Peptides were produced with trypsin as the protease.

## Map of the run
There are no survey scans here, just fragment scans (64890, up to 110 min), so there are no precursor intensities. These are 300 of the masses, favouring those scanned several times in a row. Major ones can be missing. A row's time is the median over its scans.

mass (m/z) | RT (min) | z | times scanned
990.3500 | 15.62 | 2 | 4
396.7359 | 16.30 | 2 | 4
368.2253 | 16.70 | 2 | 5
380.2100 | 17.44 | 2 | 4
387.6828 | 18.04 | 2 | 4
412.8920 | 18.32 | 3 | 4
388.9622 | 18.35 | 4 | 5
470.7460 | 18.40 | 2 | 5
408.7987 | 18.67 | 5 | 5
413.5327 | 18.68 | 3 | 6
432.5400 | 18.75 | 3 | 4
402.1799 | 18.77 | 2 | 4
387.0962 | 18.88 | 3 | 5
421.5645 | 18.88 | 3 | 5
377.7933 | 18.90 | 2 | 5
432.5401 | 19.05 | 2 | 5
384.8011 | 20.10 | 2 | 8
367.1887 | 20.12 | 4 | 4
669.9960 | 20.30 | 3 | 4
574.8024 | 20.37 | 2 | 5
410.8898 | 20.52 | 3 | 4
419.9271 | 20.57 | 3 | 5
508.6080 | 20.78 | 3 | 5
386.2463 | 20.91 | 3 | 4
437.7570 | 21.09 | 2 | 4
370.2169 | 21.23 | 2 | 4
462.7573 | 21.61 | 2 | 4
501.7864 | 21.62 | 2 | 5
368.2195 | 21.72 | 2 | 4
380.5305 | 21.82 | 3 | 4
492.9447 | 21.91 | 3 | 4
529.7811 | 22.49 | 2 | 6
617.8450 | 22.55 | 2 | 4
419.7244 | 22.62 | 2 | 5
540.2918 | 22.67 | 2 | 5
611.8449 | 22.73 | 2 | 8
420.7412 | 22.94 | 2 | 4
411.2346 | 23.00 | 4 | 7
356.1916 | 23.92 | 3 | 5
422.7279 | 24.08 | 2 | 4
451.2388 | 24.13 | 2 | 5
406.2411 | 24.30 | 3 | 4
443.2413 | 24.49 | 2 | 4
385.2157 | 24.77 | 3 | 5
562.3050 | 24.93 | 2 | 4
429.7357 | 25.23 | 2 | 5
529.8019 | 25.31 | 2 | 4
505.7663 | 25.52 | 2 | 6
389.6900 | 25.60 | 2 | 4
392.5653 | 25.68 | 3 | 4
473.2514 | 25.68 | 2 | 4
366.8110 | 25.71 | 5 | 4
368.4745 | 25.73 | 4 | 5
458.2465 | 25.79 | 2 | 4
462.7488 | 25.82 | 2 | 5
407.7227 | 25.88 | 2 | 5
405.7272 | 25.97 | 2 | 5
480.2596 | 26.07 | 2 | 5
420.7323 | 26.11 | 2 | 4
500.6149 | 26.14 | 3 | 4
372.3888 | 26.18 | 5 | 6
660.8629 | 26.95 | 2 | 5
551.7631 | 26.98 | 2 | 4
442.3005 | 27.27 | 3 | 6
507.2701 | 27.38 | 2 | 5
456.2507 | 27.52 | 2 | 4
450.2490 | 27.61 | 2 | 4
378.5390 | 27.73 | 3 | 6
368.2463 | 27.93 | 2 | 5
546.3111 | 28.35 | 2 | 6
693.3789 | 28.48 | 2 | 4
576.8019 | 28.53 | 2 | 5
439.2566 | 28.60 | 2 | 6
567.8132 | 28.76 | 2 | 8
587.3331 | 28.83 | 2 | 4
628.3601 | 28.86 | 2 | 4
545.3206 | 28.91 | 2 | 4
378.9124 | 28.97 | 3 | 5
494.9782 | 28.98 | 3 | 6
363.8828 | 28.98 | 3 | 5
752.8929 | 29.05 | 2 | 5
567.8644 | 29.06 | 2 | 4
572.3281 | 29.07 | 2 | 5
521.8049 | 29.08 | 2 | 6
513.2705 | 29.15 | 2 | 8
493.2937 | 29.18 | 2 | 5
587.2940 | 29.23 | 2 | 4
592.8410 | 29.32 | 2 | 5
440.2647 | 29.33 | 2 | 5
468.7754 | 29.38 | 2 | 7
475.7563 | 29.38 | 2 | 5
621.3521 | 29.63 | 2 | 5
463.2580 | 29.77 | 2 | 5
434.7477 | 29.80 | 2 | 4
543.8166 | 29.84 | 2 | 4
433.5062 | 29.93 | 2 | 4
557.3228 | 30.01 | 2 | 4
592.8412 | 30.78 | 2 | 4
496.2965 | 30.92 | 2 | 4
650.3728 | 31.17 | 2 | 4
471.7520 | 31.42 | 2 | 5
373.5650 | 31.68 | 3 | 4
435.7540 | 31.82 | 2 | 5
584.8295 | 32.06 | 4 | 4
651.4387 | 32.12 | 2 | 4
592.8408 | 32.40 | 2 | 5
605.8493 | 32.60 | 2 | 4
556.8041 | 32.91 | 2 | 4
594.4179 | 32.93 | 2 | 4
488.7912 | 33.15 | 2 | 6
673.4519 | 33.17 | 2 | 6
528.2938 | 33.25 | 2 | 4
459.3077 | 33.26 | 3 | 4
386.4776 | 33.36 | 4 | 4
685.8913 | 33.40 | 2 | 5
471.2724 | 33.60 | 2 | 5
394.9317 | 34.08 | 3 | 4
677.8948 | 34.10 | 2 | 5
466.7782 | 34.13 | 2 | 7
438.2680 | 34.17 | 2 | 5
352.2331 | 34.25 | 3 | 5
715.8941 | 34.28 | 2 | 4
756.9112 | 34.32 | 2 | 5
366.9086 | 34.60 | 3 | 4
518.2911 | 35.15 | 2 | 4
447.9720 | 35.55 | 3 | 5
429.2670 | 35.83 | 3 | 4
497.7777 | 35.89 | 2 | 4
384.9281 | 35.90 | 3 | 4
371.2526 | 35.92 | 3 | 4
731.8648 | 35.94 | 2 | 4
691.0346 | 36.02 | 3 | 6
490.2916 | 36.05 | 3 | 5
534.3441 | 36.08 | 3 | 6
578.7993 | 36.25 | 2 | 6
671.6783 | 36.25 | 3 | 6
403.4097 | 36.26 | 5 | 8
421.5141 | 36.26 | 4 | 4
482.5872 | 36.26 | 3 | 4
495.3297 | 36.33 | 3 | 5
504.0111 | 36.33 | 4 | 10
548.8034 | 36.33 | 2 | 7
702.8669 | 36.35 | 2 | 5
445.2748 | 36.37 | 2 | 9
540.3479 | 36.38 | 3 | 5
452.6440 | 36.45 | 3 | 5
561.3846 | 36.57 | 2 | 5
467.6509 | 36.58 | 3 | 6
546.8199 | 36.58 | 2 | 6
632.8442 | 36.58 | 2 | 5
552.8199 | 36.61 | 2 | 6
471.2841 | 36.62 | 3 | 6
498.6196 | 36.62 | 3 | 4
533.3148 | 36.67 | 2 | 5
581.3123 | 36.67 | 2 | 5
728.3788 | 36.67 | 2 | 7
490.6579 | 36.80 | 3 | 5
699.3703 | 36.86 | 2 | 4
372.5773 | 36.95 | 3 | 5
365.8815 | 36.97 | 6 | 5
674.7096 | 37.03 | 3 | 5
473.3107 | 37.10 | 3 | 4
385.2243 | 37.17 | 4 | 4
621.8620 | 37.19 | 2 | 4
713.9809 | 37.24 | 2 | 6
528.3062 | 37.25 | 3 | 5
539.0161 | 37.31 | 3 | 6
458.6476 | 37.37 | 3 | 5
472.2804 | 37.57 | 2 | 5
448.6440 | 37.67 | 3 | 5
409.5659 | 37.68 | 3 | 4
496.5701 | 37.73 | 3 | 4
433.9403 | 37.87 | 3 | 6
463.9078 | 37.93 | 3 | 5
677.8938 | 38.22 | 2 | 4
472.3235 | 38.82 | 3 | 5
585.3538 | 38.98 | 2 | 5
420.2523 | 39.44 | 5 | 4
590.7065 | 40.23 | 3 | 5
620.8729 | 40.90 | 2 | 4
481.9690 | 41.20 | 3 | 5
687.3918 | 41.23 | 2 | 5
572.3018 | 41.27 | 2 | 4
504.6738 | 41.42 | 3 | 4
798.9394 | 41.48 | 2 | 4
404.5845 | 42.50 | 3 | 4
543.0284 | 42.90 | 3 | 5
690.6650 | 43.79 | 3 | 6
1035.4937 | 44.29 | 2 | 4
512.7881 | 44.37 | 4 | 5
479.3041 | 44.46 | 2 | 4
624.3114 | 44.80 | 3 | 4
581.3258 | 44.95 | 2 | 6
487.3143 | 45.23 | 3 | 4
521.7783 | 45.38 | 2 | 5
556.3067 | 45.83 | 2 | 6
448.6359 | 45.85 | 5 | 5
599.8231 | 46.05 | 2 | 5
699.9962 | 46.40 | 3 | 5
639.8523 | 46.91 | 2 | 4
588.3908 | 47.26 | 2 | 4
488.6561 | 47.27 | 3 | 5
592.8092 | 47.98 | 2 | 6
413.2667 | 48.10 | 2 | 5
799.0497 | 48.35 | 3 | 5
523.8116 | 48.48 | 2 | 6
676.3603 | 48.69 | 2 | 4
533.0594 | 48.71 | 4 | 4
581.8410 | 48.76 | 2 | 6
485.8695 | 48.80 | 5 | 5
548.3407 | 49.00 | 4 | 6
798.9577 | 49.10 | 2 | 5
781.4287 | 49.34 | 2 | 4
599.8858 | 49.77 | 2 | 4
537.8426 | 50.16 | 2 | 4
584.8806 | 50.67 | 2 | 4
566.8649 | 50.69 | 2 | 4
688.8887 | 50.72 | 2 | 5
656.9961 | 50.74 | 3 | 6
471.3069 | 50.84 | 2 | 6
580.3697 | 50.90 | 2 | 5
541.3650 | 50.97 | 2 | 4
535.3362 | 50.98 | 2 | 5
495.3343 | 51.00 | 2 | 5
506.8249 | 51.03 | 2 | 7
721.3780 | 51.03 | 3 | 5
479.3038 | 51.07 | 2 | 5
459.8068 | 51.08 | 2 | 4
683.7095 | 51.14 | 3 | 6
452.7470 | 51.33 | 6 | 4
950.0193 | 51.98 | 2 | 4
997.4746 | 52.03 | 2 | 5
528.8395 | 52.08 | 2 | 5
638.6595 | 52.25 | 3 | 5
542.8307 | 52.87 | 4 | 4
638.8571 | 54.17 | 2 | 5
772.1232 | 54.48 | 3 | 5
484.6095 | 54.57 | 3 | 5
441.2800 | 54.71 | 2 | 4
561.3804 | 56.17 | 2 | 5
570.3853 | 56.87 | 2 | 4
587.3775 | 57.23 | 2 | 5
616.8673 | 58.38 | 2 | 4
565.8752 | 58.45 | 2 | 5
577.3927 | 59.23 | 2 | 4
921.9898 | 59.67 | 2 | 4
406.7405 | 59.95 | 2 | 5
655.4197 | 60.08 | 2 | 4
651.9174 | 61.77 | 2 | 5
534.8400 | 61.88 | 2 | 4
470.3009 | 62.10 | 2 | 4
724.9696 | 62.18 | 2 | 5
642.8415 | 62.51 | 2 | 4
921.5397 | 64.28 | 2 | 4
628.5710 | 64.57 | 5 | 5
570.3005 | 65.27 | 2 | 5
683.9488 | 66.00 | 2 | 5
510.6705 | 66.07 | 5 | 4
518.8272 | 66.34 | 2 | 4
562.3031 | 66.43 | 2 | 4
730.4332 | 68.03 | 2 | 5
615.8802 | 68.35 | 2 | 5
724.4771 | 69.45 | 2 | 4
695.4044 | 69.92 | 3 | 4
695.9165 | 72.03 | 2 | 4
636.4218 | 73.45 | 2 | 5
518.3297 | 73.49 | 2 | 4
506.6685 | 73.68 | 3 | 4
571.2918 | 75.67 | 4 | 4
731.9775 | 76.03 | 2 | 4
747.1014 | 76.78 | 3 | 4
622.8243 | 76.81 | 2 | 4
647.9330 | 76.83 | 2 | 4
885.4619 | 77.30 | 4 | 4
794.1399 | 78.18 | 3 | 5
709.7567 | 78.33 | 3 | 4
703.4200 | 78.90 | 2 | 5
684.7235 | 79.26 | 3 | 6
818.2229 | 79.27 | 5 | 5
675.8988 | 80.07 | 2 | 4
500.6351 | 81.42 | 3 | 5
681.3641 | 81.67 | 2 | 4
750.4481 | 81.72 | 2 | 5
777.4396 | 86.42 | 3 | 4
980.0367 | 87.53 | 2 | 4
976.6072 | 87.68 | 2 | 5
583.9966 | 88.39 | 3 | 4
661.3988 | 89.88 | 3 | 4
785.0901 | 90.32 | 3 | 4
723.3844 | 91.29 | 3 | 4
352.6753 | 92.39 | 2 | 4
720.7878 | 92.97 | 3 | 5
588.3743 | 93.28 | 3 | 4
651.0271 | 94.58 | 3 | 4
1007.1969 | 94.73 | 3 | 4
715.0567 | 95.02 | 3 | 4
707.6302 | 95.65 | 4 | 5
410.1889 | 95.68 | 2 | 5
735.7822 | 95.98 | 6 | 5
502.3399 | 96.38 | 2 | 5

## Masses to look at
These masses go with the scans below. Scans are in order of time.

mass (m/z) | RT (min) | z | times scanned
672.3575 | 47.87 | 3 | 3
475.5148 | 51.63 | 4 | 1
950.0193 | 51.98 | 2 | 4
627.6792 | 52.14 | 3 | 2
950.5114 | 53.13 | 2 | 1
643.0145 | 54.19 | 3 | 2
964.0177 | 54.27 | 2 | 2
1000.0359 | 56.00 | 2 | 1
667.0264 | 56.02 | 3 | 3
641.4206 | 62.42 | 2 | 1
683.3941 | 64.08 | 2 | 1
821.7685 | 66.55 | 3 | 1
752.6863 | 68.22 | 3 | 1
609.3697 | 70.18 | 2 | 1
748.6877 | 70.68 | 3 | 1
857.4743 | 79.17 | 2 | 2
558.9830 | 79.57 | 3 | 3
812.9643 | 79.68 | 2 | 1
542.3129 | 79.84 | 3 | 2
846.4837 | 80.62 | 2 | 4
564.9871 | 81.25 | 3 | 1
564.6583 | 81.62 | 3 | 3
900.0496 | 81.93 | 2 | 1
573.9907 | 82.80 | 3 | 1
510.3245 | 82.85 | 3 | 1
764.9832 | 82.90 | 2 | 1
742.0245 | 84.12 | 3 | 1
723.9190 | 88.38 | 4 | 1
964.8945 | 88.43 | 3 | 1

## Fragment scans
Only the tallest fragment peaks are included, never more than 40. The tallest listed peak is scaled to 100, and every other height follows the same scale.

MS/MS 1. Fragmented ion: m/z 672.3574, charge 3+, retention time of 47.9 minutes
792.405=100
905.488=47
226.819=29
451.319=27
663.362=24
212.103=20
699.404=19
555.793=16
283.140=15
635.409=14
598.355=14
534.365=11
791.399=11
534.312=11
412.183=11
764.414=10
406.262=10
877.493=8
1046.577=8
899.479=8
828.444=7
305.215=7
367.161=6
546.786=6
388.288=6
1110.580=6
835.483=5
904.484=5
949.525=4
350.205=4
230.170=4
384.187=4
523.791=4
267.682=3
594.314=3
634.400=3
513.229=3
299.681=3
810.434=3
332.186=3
What each peak is: 212.10: int. PN | 267.68: y2-64^2 | 283.14: int. PNA | 299.68: y2^2 | 305.22: cleaved tag | 350.21: y3^2 | 406.26: b1 | 412.18: int. PNAE | 451.32: y1 | 513.23: int. PNAET | 523.79: y7-64^2 | 546.79: y7-18^2 | 555.79: y7^2 | 598.36: y2 | 663.36: b3 | 699.40: y3 | 764.41: a4 | 792.41: b4 | 810.43: y4-18 | 828.44: y4 | 835.48: y5-64 | 877.49: a5 | 899.48: y5 | 905.49: b5 | 949.53: y6-64 | 1046.58: y7-64 | 1110.58: y7
ID: [TMTpro]-TQQ[Deamidated]EIPNAETM[Oxidation]K[TMTpro]
Probability: 0.85
Not ruled out: [TMTpro]-TQ[Deamidated]QEIPNAETM[Oxidation]K[TMTpro] 0.10
Too few site-determining ions to place the modification firmly.

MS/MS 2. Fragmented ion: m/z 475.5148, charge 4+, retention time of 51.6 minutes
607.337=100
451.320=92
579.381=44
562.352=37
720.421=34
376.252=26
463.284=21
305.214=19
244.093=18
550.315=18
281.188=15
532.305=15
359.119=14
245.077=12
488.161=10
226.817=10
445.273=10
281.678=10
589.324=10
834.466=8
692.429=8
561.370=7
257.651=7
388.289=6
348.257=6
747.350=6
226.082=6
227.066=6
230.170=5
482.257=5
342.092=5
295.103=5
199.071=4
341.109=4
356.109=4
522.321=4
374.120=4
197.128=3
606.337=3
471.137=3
What each peak is: 226.08: int. NE-18 | 227.07: int. ED-18 | 244.09: int. NE | 245.08: int. ED | 281.68: y2-17^2 | 305.21: cleaved tag | 341.11: int. NED-18 | 348.26: a1 | 356.11: int. EDE-18 | 359.12: int. NED | 374.12: int. EDE | 376.25: b1 | 445.27: b2-18 | 451.32: y1 | 463.28: b2 | 488.16: int. NEDE | 522.32: a3 | 532.31: b3-18 | 550.32: b3 | 561.37: y2-18 | 562.35: y2-17 | 579.38: y2 | 589.32: b4-18 | 607.34: b4 | 692.43: a5 | 720.42: b5 | 834.47: b6
ID: [TMTpro]-ASSGLNEDEIQK[TMTpro]
Probability: 0.99

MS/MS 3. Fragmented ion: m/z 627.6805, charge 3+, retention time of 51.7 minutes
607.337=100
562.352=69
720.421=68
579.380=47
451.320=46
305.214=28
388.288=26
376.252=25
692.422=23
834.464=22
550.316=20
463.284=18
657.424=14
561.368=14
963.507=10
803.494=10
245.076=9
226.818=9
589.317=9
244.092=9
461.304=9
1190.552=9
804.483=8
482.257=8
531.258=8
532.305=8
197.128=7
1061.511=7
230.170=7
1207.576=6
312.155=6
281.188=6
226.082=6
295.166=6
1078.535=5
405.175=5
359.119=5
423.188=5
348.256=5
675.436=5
What each peak is: none
ID: unassigned

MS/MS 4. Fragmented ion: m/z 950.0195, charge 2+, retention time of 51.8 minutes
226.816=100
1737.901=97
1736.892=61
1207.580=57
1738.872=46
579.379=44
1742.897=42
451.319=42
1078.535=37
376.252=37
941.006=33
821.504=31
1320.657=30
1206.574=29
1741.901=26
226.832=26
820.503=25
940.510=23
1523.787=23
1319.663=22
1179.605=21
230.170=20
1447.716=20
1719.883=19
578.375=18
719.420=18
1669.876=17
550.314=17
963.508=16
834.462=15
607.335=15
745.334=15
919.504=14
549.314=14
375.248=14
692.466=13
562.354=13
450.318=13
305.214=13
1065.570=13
Same neutral mass as scan 2, in a different charge state and at about the same time. The peaks in common include scan 2's b1, b3, b4, b6, y1 and y2.
What each peak is: 305.21: cleaved tag | 376.25: b1 | 451.32: y1 | 550.31: b3 | 562.35: y2-17 | 579.38: y2 | 607.34: b4 | 692.47: y3 | 821.50: y4 | 834.46: b6 | 919.50: y5-17 | 941.01: prec-18^2 | 963.51: b7 | 1065.57: y6 | 1078.54: b8 | 1179.61: y7 | 1207.58: b9 | 1320.66: b10 | 1523.79: y11
ID: [TMTpro]-ASSGLNEDEIQK[TMTpro]
Probability: 0.99

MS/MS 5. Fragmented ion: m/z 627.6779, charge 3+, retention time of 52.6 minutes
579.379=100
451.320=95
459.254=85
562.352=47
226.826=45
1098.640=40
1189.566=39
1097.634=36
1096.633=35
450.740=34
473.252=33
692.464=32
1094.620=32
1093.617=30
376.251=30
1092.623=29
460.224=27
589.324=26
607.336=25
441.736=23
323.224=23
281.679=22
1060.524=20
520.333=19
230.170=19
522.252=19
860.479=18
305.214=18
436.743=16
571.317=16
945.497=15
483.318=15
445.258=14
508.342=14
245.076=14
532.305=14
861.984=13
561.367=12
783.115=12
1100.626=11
What each peak is: 281.68: y2-17^2 | 305.21: cleaved tag | 376.25: b1 | 451.32: y1 | 532.31: b3-18 | 561.37: y2-18 | 562.35: y2-17 | 579.38: y2 | 589.32: b4-18 | 607.34: b4 | 692.46: y3 | 945.50: b7 | 1060.52: b8 | 1189.57: b9
ID: [TMTpro]-ASSGLNE[Dehydrated]DEIQK[TMTpro]
Probability: 0.30
Not ruled out: [TMTpro]-AS[Dehydrated]SGLNEDEIQK[TMTpro] 0.30; [TMTpro]-ASS[Dehydrated]GLNEDEIQK[TMTpro] 0.30
Too few site-determining ions to place the modification firmly.

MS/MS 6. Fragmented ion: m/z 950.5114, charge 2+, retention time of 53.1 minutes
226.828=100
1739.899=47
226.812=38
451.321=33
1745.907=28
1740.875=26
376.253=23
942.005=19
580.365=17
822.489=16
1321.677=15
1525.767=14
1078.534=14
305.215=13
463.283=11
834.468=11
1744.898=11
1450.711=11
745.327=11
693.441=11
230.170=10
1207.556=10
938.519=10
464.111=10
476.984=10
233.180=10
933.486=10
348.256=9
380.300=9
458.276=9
Relative to scan 2, the neutral mass is about 0.98 Da heavier. Recurring here: scan 2's b1, b2, b6 and y1. Moved by the same mass: that scan's y2 to 580.37.
What each peak is: 305.22: cleaved tag | 348.26: a1 | 376.25: b1 | 451.32: y1 | 463.28: b2 | 580.37: y2 | 693.44: y3 | 822.49: y4 | 834.47: b6 | 942.01: prec-17^2 | 1078.53: b8 | 1207.56: b9
ID: [TMTpro]-ASSGLNEDEIQ[Deamidated]K[TMTpro]
Probability: 0.99

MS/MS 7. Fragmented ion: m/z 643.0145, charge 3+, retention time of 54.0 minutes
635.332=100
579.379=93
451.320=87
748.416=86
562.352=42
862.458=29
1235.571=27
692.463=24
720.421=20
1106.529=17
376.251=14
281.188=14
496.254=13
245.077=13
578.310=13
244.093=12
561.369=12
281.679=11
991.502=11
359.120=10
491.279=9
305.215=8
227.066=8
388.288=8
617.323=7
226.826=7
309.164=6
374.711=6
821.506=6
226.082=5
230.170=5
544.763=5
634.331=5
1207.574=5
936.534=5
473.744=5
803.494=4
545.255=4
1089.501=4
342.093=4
Relative to scan 2, this peptide measures about 27.99 Da heavier. The peaks in common include scan 2's b1, y1 and y2. Shifted by that mass: scan 2's b2 to 491.28, b3 to 578.31, b4 to 635.33, b5 to 748.42, b6 to 862.46.
What each peak is: 226.08: int. NE-18 | 227.07: int. ED-18 | 244.09: int. NE | 245.08: int. ED | 281.68: y2-17^2 | 305.22: cleaved tag | 359.12: int. NED | 376.25: b1 | 451.32: y1 | 491.28: b2 | 561.37: y2-18 | 562.35: y2-17 | 578.31: b3 | 579.38: y2 | 617.32: b4-18 | 635.33: b4 | 692.46: y3 | 720.42: a5 | 748.42: b5 | 803.49: y4-18 | 821.51: y4 | 862.46: b6 | 936.53: y5 | 991.50: b7 | 1089.50: b8-17 | 1106.53: b8 | 1207.57: a9 | 1235.57: b9
ID: [TMTpro]-AS[Formyl]SGLNEDEIQK[TMTpro]
Probability: 0.85
Not ruled out: [TMTpro]-ASS[Formyl]GLNEDEIQK[TMTpro] 0.05
Too few site-determining ions to place the modification firmly.

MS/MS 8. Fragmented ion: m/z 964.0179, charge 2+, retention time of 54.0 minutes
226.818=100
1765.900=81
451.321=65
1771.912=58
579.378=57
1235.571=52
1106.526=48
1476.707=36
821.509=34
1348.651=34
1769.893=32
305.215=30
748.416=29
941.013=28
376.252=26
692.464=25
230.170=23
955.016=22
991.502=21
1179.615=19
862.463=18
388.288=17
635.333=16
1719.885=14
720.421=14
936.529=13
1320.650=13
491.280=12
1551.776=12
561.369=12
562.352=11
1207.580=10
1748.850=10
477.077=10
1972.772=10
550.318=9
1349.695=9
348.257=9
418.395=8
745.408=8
Same neutral mass as scan 7, in a different charge state and at about the same time. Recurring here: scan 7's b7, b8, b9, y1, y2, y3, y4 and y5.
What each peak is: 305.22: cleaved tag | 348.26: a1 | 376.25: b1 | 451.32: y1 | 491.28: b2 | 550.32: a3 | 561.37: y2-18 | 562.35: y2-17 | 579.38: y2 | 635.33: b4 | 692.46: y3 | 720.42: a5 | 748.42: b5 | 821.51: y4 | 862.46: b6 | 936.53: y5 | 955.02: prec-18^2 | 991.50: b7 | 1106.53: b8 | 1179.62: y7 | 1207.58: a9 | 1235.57: b9 | 1348.65: b10 | 1476.71: b11 | 1551.78: y11
ID: [TMTpro]-AS[Formyl]SGLNEDEIQK[TMTpro]
Probability: 0.85

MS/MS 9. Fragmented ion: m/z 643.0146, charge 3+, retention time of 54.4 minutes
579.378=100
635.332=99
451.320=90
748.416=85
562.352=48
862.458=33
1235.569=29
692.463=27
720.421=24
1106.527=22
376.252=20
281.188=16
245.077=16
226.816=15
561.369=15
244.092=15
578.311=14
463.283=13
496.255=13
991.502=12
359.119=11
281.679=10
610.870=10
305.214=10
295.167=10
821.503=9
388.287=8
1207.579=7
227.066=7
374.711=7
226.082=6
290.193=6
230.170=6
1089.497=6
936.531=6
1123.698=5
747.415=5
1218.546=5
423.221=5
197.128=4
Same precursor as scan 7 and at about the same time. A modification may sit on another residue here, which would move the fragments between the two sites. Recurring here: that scan's b7, b8, b9, y1, y2, y3, y4 and y5.
What each peak is: 226.08: int. NE-18 | 227.07: int. ED-18 | 244.09: int. NE | 245.08: int. ED | 281.68: y2-17^2 | 290.19: y2^2 | 305.21: cleaved tag | 359.12: int. NED | 376.25: b1 | 451.32: y1 | 463.28: b2 | 561.37: y2-18 | 562.35: y2-17 | 578.31: b3 | 579.38: y2 | 635.33: b4 | 692.46: y3 | 720.42: a5 | 748.42: b5 | 821.50: y4 | 862.46: b6 | 936.53: y5 | 991.50: b7 | 1089.50: b8-17 | 1106.53: b8 | 1207.58: a9 | 1218.55: b9-17 | 1235.57: b9
ID: [TMTpro]-ASS[Formyl]GLNEDEIQK[TMTpro]
Probability: 0.85

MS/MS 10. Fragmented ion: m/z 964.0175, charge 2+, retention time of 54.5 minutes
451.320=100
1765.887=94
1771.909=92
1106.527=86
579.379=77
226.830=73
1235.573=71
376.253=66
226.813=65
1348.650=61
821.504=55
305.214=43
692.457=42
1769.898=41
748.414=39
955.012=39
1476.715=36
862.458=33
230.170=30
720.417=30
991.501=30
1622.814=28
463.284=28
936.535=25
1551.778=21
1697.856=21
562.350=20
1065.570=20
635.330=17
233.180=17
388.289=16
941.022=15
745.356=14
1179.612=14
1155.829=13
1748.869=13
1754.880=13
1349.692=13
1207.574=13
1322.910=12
The same precursor as scan 8 and at about the same time. A modification may sit on another residue here, which would move the fragments between the two sites. The peaks in common include scan 8's b11, y1, y2, y3, y4, y5, y7 and y11.
What each peak is: 305.21: cleaved tag | 376.25: b1 | 451.32: y1 | 463.28: b2 | 562.35: y2-17 | 579.38: y2 | 635.33: b4 | 692.46: y3 | 720.42: a5 | 748.41: b5 | 821.50: y4 | 862.46: b6 | 936.54: y5 | 955.01: prec-18^2 | 991.50: b7 | 1065.57: y6 | 1106.53: b8 | 1179.61: y7 | 1207.57: a9 | 1235.57: b9 | 1348.65: b10 | 1476.72: b11 | 1551.78: y11
ID: [TMTpro]-ASS[Formyl]GLNEDEIQK[TMTpro]
Probability: 0.85

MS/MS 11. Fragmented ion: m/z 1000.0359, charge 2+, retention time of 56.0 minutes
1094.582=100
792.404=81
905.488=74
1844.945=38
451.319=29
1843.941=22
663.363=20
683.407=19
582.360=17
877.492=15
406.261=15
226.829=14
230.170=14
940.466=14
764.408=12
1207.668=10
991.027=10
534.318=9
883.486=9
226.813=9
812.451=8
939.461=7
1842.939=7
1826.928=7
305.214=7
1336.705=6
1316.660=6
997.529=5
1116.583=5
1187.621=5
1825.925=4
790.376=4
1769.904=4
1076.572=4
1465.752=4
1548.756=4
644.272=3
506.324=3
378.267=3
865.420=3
Against scan 1, the neutral mass is about 15.99 Da lighter. The peaks in common include that scan's b1, b3, b4, b5 and y1. Moved by the same mass: scan 1's y2 to 582.36, y3 to 683.41, y4 to 812.45, y5 to 883.49, y7 to 1094.58.
What each peak is: 305.21: cleaved tag | 378.27: a1 | 406.26: b1 | 451.32: y1 | 506.32: a2 | 534.32: b2 | 582.36: y2 | 644.27: int. PNAETM | 663.36: b3 | 683.41: y3 | 764.41: a4 | 792.40: b4 | 812.45: y4 | 877.49: a5 | 883.49: y5 | 905.49: b5 | 991.03: prec-18^2 | 997.53: y6 | 1076.57: y7-18 | 1094.58: y7 | 1116.58: b7 | 1187.62: b8 | 1207.67: y8 | 1316.66: b9 | 1336.71: y9 | 1465.75: y10 | 1548.76: b11
ID: [TMTpro]-TQQ[Deamidated]EIPNAETMK[TMTpro]
Probability: 0.99

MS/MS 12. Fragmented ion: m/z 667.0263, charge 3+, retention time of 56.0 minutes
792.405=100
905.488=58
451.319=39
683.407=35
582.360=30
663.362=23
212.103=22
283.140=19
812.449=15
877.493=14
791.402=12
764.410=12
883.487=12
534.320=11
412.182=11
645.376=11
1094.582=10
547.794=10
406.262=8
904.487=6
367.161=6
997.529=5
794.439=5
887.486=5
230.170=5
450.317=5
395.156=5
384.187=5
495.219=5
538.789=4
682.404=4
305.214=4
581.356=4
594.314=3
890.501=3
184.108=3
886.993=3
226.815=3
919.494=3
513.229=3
Same neutral mass as scan 11, at another charge and at about the same time. Shared peaks include scan 11's b5, y1, y2, y3, y4, y5, y6 and y7.
What each peak is: 184.11: int. PN-28 | 212.10: int. PN | 283.14: int. PNA | 305.21: cleaved tag | 406.26: b1 | 412.18: int. PNAE | 451.32: y1 | 513.23: int. PNAET | 534.32: b2 | 538.79: y7-18^2 | 547.79: y7^2 | 582.36: y2 | 663.36: b3 | 683.41: y3 | 764.41: a4 | 792.41: b4 | 794.44: y4-18 | 812.45: y4 | 877.49: a5 | 883.49: y5 | 887.49: b5-18 | 905.49: b5 | 997.53: y6 | 1094.58: y7
ID: [TMTpro]-TQQ[Deamidated]EIPNAETMK[TMTpro]
Probability: 0.95

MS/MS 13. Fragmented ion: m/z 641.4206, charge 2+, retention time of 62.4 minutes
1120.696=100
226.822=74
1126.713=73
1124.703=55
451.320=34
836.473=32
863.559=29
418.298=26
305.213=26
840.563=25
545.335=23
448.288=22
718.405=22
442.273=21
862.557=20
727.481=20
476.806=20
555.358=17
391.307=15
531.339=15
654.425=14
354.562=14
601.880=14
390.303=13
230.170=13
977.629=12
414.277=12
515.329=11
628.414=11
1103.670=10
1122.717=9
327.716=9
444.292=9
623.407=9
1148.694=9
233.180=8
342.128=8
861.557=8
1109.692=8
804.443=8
What each peak is: 305.21: cleaved tag | 414.28: a1 | 442.27: b1 | 444.29: y4 | 448.29: b6^2 | 515.33: y5 | 555.36: b2 | 628.41: y6 | 654.43: b3 | 727.48: y7 | 840.56: y8
ID: [TMTpro]-HIVIAGVLR
Probability: 0.99

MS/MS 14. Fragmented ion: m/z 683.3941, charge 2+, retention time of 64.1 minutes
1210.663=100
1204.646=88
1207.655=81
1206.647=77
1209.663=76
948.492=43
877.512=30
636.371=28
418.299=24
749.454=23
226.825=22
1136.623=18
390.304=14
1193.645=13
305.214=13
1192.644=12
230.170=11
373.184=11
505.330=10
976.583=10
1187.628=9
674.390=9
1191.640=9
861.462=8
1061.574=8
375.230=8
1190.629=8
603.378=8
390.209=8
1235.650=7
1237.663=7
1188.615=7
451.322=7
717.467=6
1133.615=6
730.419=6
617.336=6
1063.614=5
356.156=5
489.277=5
What each peak is: 305.21: cleaved tag | 373.18: y3-17 | 390.21: y3 | 390.30: a1 | 418.30: b1 | 489.28: y4 | 505.33: b2 | 617.34: y5 | 636.37: b3 | 674.39: prec-18^2 | 730.42: y6 | 749.45: b4 | 861.46: y7 | 877.51: b5 | 948.49: y8 | 976.58: b6 | 1063.61: b7
ID: [TMTpro]-ISMLQVSQR
Probability: 0.99

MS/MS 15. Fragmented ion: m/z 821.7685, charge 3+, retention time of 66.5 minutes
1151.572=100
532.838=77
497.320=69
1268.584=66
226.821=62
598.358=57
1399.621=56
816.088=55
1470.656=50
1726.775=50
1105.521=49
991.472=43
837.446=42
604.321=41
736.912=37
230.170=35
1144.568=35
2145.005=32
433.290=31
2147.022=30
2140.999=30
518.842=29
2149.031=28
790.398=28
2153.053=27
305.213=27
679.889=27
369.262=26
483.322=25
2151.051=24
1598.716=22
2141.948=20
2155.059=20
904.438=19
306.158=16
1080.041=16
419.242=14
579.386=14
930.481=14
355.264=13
What each peak is: 305.21: cleaved tag | 306.16: y2 | 369.26: b1^2 | 419.24: y3 | 433.29: b2^2 | 497.32: b3^2 | 532.84: b4^2 | 598.36: b5^2 | 604.32: y5 | 679.89: b6^2 | 736.91: b7^2 | 790.40: y6 | 816.09: prec-17^3 | 837.45: b9^2 | 904.44: y7 | 930.48: b10^2 | 991.47: y8 | 1105.52: y9 | 1268.58: y10 | 1399.62: y11 | 1470.66: y12 | 1598.72: y13 | 1726.78: y14
ID: [TMTpro]-K[TMTpro]QQAMYNSNWGQLMR
Probability: 0.99

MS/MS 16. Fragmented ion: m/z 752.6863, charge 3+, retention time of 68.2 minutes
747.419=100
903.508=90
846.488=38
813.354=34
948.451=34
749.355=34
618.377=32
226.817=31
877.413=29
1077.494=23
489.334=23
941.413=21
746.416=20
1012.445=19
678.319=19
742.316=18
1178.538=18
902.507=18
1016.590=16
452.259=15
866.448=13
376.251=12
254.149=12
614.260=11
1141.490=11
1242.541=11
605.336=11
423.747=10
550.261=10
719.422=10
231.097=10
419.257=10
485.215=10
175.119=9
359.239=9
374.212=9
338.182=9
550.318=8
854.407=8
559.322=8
What each peak is: 175.12: y1 | 359.24: y3 | 419.26: b1 | 605.34: b2 | 854.41: y7 | 866.45: b4
ID: [TMTpro]-NWFNLM[Oxidation]M[Oxidation]EHQDDLAR
Probability: 0.90
Probably co-isolated: [TMTpro]-ALEEVGLTEAQAQEM[Oxidation]YR (3+), giving 338.18: y2 | 485.22: y3 | 489.33: b2 | 614.26: y4 | 618.38: b3 | 742.32: y5 | 747.42: b4 | 813.35: y6 | 846.49: b5 | 903.51: b6 | 941.41: y7 | 1012.45: y8 | 1016.59: b7 | 1141.49: y9 | 1242.54: y10

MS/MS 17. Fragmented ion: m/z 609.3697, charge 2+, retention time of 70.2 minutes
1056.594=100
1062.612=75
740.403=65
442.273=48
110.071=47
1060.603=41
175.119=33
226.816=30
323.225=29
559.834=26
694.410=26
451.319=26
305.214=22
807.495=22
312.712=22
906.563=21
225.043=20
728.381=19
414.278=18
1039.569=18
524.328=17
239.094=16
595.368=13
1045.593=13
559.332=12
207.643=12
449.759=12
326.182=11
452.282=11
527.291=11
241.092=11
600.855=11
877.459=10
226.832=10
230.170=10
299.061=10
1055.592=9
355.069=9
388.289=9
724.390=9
What each peak is: 110.07: imm(H) | 175.12: y1 | 305.21: cleaved tag | 452.28: b1 | 524.33: y4 | 600.86: prec-17^2 | 694.41: b3 | 807.50: b4 | 906.56: b5
ID: [TMTpro]-FLELVHR
Probability: 0.95

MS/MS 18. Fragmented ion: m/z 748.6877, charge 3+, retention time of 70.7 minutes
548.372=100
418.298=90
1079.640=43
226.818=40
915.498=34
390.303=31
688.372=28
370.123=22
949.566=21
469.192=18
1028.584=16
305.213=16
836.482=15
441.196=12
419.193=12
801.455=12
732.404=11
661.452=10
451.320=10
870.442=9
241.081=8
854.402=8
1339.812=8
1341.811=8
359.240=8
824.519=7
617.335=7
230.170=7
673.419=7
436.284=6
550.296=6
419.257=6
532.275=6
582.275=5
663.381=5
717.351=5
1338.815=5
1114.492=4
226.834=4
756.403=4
What each peak is: 305.21: cleaved tag | 359.24: y3 | 419.19: y7-17^2 | 419.26: b1 | 717.35: y6 | 756.40: b3 | 854.40: y7 | 870.44: b4 | 1114.49: y9
ID: [TMTpro]-NW[Trp->Kynurenin]FNLM[Oxidation]MEHQDDLAR
Probability: 0.35

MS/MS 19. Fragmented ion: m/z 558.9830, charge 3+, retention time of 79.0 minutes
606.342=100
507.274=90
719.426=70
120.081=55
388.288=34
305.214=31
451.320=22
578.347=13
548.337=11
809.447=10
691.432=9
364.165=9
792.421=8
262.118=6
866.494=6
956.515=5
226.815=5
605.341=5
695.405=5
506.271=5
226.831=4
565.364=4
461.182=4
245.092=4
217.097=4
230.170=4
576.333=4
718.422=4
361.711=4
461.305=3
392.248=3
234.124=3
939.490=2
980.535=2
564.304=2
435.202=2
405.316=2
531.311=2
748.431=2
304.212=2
What each peak is: 120.08: imm(F) | 217.10: int. FN[Ammonia-loss]-28 | 234.12: int. FN-28 | 245.09: int. FN[Ammonia-loss] | 262.12: int. FN | 305.21: cleaved tag | 392.25: b1 | 451.32: y1 | 507.27: b2 | 531.31: y2-17 | 548.34: y2 | 578.35: a3 | 606.34: b3 | 691.43: a4 | 695.41: y3 | 719.43: b4 | 792.42: y4-17 | 809.45: y4 | 866.49: b5 | 939.49: y5-17 | 956.52: y5 | 980.54: b6
ID: [TMTpro]-SDVLFNFN[Ammonia-loss]K[TMTpro]
Probability: 0.75

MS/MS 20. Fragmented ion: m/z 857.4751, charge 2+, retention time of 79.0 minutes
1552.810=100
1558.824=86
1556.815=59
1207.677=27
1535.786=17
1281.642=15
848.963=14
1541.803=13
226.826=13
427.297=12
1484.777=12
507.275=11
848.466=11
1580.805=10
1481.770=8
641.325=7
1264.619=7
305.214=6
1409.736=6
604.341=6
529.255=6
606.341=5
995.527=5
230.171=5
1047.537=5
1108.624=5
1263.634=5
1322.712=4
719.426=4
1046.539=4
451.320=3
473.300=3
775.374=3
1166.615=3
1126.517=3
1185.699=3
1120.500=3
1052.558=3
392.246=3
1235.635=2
What each peak is: none
ID: no reliable match

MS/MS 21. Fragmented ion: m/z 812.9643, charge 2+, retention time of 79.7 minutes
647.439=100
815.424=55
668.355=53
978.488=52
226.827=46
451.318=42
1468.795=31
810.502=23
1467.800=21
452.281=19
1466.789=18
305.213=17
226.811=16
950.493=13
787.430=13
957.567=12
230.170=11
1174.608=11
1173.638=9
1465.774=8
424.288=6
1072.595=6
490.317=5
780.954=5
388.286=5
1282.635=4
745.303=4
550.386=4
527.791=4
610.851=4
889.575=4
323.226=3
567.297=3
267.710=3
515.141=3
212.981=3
What each peak is: 305.21: cleaved tag | 424.29: a1 | 451.32: y1 | 452.28: b1 | 527.79: y6-18^2 | 550.39: y2 | 647.44: y3 | 668.36: b3 | 787.43: a4 | 810.50: y4 | 815.42: b4 | 950.49: a5 | 957.57: y5 | 978.49: b5 | 1072.60: y6 | 1173.64: y7 | 1174.61: b7
ID: [TMTpro]-FTDFYPVK[TMTpro]
Probability: 0.99

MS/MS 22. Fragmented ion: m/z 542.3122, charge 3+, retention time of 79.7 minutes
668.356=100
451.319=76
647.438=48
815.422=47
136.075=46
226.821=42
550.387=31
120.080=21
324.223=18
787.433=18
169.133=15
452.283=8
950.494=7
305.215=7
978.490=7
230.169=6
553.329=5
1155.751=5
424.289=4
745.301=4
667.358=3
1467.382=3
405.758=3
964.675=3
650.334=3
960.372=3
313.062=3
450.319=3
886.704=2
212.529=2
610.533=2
The same neutral mass as scan 21, in a different charge state and at about the same time. Shared peaks include that scan's b1, b3, b4, b5, y1, y2 and y3.
What each peak is: 120.08: imm(F) | 136.08: imm(Y) | 305.22: cleaved tag | 324.22: y3^2 | 405.76: y4^2 | 424.29: a1 | 451.32: y1 | 452.28: b1 | 550.39: y2 | 553.33: b2 | 647.44: y3 | 668.36: b3 | 787.43: a4 | 815.42: b4 | 950.49: a5 | 978.49: b5
ID: [TMTpro]-FTDFYPVK[TMTpro]
Probability: 0.99

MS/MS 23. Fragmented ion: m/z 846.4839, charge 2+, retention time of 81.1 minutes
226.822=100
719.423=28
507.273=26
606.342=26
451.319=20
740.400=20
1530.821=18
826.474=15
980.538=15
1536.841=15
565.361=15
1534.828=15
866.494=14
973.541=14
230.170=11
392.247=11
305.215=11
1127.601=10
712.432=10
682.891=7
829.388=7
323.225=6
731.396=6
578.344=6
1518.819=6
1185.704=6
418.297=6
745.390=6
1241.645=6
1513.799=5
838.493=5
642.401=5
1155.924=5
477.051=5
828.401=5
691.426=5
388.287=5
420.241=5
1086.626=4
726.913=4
What each peak is: 305.22: cleaved tag | 392.25: b1 | 451.32: y1 | 507.27: b2 | 565.36: y2 | 578.34: a3 | 606.34: b3 | 691.43: a4 | 712.43: y3 | 719.42: b4 | 826.47: y4 | 838.49: a5 | 866.49: b5 | 973.54: y5 | 980.54: b6 | 1086.63: y6 | 1127.60: b7 | 1185.70: y7 | 1241.65: b8
ID: [TMTpro]-SDVLFNFNK[TMTpro]
Probability: 0.99

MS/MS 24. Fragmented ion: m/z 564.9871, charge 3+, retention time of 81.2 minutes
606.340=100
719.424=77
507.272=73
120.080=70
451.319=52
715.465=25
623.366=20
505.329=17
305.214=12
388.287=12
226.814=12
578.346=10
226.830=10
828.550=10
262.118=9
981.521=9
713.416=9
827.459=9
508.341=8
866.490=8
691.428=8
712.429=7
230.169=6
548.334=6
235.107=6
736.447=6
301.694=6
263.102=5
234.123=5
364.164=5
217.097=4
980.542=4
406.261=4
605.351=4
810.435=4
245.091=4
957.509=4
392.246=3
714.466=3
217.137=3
Relative to scan 23, the neutral mass is about 0.99 Da heavier. Recurring here: that scan's b1, b2, b3, b4, b5, y1 and y3. Shifted by that mass: scan 23's b6 to 981.52, y4 to 827.46.
What each peak is: 120.08: imm(F) | 234.12: int. FN-28 | 235.11: int. FN[Deamidated]-28 | 262.12: int. FN | 263.10: int. FN[Deamidated] | 305.21: cleaved tag | 392.25: b1 | 451.32: y1 | 507.27: b2 | 548.33: y2-17 | 578.35: a3 | 606.34: b3 | 691.43: a4 | 712.43: y3 | 719.42: b4 | 810.44: y4-17 | 827.46: y4 | 866.49: b5 | 981.52: b6
ID: [TMTpro]-SDVLFN[Deamidated]FNK[TMTpro]
Probability: 0.50
Not ruled out: [TMTpro]-SDVLFNFN[Deamidated]K[TMTpro] 0.45
Too few site-determining ions to place the modification firmly.

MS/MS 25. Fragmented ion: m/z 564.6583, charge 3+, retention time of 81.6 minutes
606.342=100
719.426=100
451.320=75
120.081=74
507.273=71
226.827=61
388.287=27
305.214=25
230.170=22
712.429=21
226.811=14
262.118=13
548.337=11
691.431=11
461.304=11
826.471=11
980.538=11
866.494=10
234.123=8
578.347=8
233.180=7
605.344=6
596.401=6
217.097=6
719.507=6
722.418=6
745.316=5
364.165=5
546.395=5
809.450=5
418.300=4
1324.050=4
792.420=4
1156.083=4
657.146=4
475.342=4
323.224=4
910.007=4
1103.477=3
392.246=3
Same neutral mass as scan 23, in a different charge state. The peaks in common include scan 23's b2, b3, b4, b5, b6, y1, y3 and y4.
What each peak is: 120.08: imm(F) | 234.12: int. FN-28 | 262.12: int. FN | 305.21: cleaved tag | 392.25: b1 | 451.32: y1 | 507.27: b2 | 548.34: y2-17 | 578.35: a3 | 606.34: b3 | 691.43: a4 | 712.43: y3 | 719.43: b4 | 809.45: y4-17 | 826.47: y4 | 866.49: b5 | 980.54: b6
ID: [TMTpro]-SDVLFNFNK[TMTpro]
Probability: 0.99

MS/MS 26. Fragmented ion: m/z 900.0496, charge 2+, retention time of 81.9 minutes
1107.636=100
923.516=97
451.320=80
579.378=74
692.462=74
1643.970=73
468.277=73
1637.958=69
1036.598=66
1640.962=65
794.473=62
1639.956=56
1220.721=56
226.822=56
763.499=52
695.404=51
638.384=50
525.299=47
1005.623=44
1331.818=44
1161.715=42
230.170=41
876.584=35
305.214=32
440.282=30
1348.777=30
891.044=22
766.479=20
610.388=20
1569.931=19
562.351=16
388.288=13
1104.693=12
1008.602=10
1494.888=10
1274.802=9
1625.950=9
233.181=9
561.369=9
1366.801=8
What each peak is: 305.21: cleaved tag | 440.28: a1 | 451.32: y1 | 468.28: b1 | 525.30: b2 | 561.37: y2-18 | 562.35: y2-17 | 579.38: y2 | 610.39: a3 | 638.38: b3 | 692.46: y3 | 695.40: b4 | 763.50: y4 | 766.48: a5 | 794.47: b5 | 876.58: y5 | 891.04: prec-18^2 | 923.52: b6 | 1005.62: y6 | 1008.60: a7 | 1036.60: b7 | 1104.69: y7 | 1107.64: b8 | 1161.72: y8 | 1220.72: b9 | 1274.80: y9 | 1331.82: y10 | 1348.78: b10
ID: [TMTpro]-YGLGVELALQK[TMTpro]
Probability: 0.99

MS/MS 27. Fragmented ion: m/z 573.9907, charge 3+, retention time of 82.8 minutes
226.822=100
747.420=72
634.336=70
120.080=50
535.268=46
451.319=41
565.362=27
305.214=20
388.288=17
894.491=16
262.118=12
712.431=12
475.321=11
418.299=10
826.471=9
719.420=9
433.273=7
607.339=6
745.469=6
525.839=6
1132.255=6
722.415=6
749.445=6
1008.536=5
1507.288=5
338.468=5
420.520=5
Compared with scan 23, this peptide measures about 28.00 Da heavier. The peaks in common include scan 23's y1, y2, y3 and y4. Shifted by that mass: scan 23's b2 to 535.27, b3 to 634.34, b4 to 747.42, b5 to 894.49, b6 to 1008.54.
What each peak is: 120.08: imm(F) | 262.12: int. FN | 305.21: cleaved tag | 451.32: y1 | 535.27: b2 | 565.36: y2 | 634.34: b3 | 712.43: y3 | 719.42: a4 | 747.42: b4 | 826.47: y4 | 894.49: b5 | 1008.54: b6
ID: [TMTpro]-S[Formyl]DVLFNFNK[TMTpro]
Probability: 0.90

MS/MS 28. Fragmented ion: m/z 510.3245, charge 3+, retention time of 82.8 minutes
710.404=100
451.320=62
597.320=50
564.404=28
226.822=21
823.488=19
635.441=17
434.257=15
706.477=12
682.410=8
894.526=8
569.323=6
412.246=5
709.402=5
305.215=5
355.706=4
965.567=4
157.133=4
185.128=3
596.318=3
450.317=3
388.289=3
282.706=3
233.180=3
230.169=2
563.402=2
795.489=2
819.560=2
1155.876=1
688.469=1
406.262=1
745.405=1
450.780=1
What each peak is: 157.13: int. IA-28 | 185.13: int. IA | 282.71: y2^2 | 305.22: cleaved tag | 406.26: a1 | 434.26: b1 | 451.32: y1 | 564.40: y2 | 569.32: a2 | 597.32: b2 | 635.44: y3 | 682.41: a3 | 688.47: y4-18 | 706.48: y4 | 710.40: b3 | 795.49: a4 | 819.56: y5 | 823.49: b4 | 894.53: b5 | 965.57: b6
ID: [TMTpro]-EYLIAALK[TMTpro]
Probability: 0.99

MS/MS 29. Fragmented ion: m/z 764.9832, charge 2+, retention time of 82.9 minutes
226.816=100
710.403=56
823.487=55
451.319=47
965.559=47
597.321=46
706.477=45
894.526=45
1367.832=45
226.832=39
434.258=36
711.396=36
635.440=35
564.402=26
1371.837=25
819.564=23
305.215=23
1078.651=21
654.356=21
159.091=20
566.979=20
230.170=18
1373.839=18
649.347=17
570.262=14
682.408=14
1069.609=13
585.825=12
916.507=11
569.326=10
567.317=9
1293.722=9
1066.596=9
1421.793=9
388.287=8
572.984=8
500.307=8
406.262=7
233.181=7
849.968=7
The same neutral mass as scan 28, in a different charge state and at about the same time. The peaks in common include scan 28's b4, b5, b6, y1, y2, y3, y4 and y5.
What each peak is: 305.22: cleaved tag | 406.26: a1 | 434.26: b1 | 451.32: y1 | 564.40: y2 | 569.33: a2 | 597.32: b2 | 635.44: y3 | 682.41: a3 | 706.48: y4 | 710.40: b3 | 819.56: y5 | 823.49: b4 | 894.53: b5 | 965.56: b6 | 1078.65: b7
ID: [TMTpro]-EYLIAALK[TMTpro]
Probability: 0.99

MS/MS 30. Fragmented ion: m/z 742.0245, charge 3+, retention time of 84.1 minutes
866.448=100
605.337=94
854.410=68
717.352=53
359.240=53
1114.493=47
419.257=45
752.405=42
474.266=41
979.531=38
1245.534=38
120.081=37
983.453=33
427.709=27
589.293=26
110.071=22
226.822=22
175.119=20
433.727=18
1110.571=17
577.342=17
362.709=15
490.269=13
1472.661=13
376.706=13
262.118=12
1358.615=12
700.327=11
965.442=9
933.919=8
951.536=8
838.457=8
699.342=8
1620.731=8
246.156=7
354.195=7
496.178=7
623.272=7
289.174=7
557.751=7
Against scan 16, this peptide measures about 31.99 Da lighter. Shared peaks include that scan's b1, b2, b4, y1, y3 and y7.
What each peak is: 110.07: imm(H) | 120.08: imm(F) | 175.12: y1 | 246.16: y2 | 262.12: int. FN | 359.24: y3 | 419.26: b1 | 427.71: y7^2 | 474.27: y4 | 496.18: int. HQDD | 557.75: y9^2 | 577.34: a2 | 589.29: y5 | 605.34: b2 | 623.27: y10^2 | 699.34: y6-18 | 700.33: y6-17 | 717.35: y6 | 752.41: b3 | 838.46: a4 | 854.41: y7 | 866.45: b4 | 951.54: a5 | 965.44: y8-18 | 979.53: b5 | 983.45: y8 | 1110.57: b6 | 1114.49: y9 | 1245.53: y10 | 1358.62: y11 | 1472.66: y12
ID: [TMTpro]-NWFNLMMEHQDDLAR
Probability: 0.99

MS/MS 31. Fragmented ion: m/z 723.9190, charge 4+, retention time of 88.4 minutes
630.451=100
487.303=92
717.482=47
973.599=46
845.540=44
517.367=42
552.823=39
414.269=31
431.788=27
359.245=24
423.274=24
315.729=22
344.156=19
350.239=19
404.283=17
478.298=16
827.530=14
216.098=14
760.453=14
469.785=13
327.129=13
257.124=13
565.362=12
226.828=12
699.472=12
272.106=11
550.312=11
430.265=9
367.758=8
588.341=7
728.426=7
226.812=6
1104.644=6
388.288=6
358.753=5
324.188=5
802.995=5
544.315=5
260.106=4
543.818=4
What each peak is: 550.31: b3 | 565.36: y2 | 728.43: y3 | 760.45: b5 | 803.00: b10^2
ID: [TMTpro]-SGTPLVEAIK[TMTpro]NDFALYNK[TMTpro]
Probability: 0.90

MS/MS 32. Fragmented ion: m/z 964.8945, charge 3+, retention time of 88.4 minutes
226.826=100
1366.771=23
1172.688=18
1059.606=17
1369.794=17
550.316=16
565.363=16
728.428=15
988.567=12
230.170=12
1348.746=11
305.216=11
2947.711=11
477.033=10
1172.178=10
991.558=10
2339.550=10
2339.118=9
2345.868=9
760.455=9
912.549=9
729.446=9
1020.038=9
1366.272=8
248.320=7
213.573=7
Same neutral mass as scan 31, in a different charge state and at about the same time. Recurring here: that scan's b3, b5, y2 and y3.
What each peak is: 305.22: cleaved tag | 550.32: b3 | 565.36: y2 | 728.43: y3 | 760.46: b5 | 912.55: y5 | 988.57: b7 | 1059.61: b8 | 1172.18: y15^2 | 1172.69: b9
ID: [TMTpro]-SGTPLVEAIK[TMTpro]NDFALYNK[TMTpro]
Probability: 0.90

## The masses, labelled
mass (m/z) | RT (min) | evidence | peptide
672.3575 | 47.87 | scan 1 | [TMTpro]-TQQ[Deamidated]EIPNAETM[Oxidation]K[TMTpro] (site uncertain)
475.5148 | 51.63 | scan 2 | [TMTpro]-ASSGLNEDEIQK[TMTpro]
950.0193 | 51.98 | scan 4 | [TMTpro]-ASSGLNEDEIQK[TMTpro]
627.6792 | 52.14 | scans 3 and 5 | [TMTpro]-ASSGLNE[Dehydrated]DEIQK[TMTpro] (site uncertain)
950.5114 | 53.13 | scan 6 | [TMTpro]-ASSGLNEDEIQ[Deamidated]K[TMTpro]
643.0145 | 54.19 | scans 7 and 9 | [TMTpro]-ASS[Formyl]GLNEDEIQK[TMTpro]
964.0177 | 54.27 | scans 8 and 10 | [TMTpro]-AS[Formyl]SGLNEDEIQK[TMTpro]
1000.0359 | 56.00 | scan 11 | [TMTpro]-TQQ[Deamidated]EIPNAETMK[TMTpro]
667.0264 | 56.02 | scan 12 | [TMTpro]-TQQ[Deamidated]EIPNAETMK[TMTpro]
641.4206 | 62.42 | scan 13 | [TMTpro]-HIVIAGVLR
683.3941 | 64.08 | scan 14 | [TMTpro]-ISMLQVSQR
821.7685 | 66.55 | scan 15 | [TMTpro]-K[TMTpro]QQAMYNSNWGQLMR
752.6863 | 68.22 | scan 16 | [TMTpro]-NWFNLM[Oxidation]M[Oxidation]EHQDDLAR
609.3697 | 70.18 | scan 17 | [TMTpro]-FLELVHR
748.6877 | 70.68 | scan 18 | [TMTpro]-NW[Trp->Kynurenin]FNLM[Oxidation]MEHQDDLAR (only a guess)
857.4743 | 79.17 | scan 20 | unlabelled
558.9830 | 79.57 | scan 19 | [TMTpro]-SDVLFNFN[Ammonia-loss]K[TMTpro] (uncertain)
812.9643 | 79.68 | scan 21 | [TMTpro]-FTDFYPVK[TMTpro]
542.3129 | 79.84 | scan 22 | [TMTpro]-FTDFYPVK[TMTpro]
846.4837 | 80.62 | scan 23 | [TMTpro]-SDVLFNFNK[TMTpro]
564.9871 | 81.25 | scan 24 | [TMTpro]-SDVLFN[Deamidated]FNK[TMTpro] (site uncertain)
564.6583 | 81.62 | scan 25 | [TMTpro]-SDVLFNFNK[TMTpro]
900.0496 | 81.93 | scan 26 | [TMTpro]-YGLGVELALQK[TMTpro]
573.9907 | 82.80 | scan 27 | [TMTpro]-S[Formyl]DVLFNFNK[TMTpro]
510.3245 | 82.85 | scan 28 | [TMTpro]-EYLIAALK[TMTpro]
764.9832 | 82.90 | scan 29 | [TMTpro]-EYLIAALK[TMTpro]
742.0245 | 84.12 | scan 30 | [TMTpro]-NWFNLMMEHQDDLAR
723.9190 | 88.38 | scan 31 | [TMTpro]-SGTPLVEAIK[TMTpro]NDFALYNK[TMTpro]
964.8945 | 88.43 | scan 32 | [TMTpro]-SGTPLVEAIK[TMTpro]NDFALYNK[TMTpro]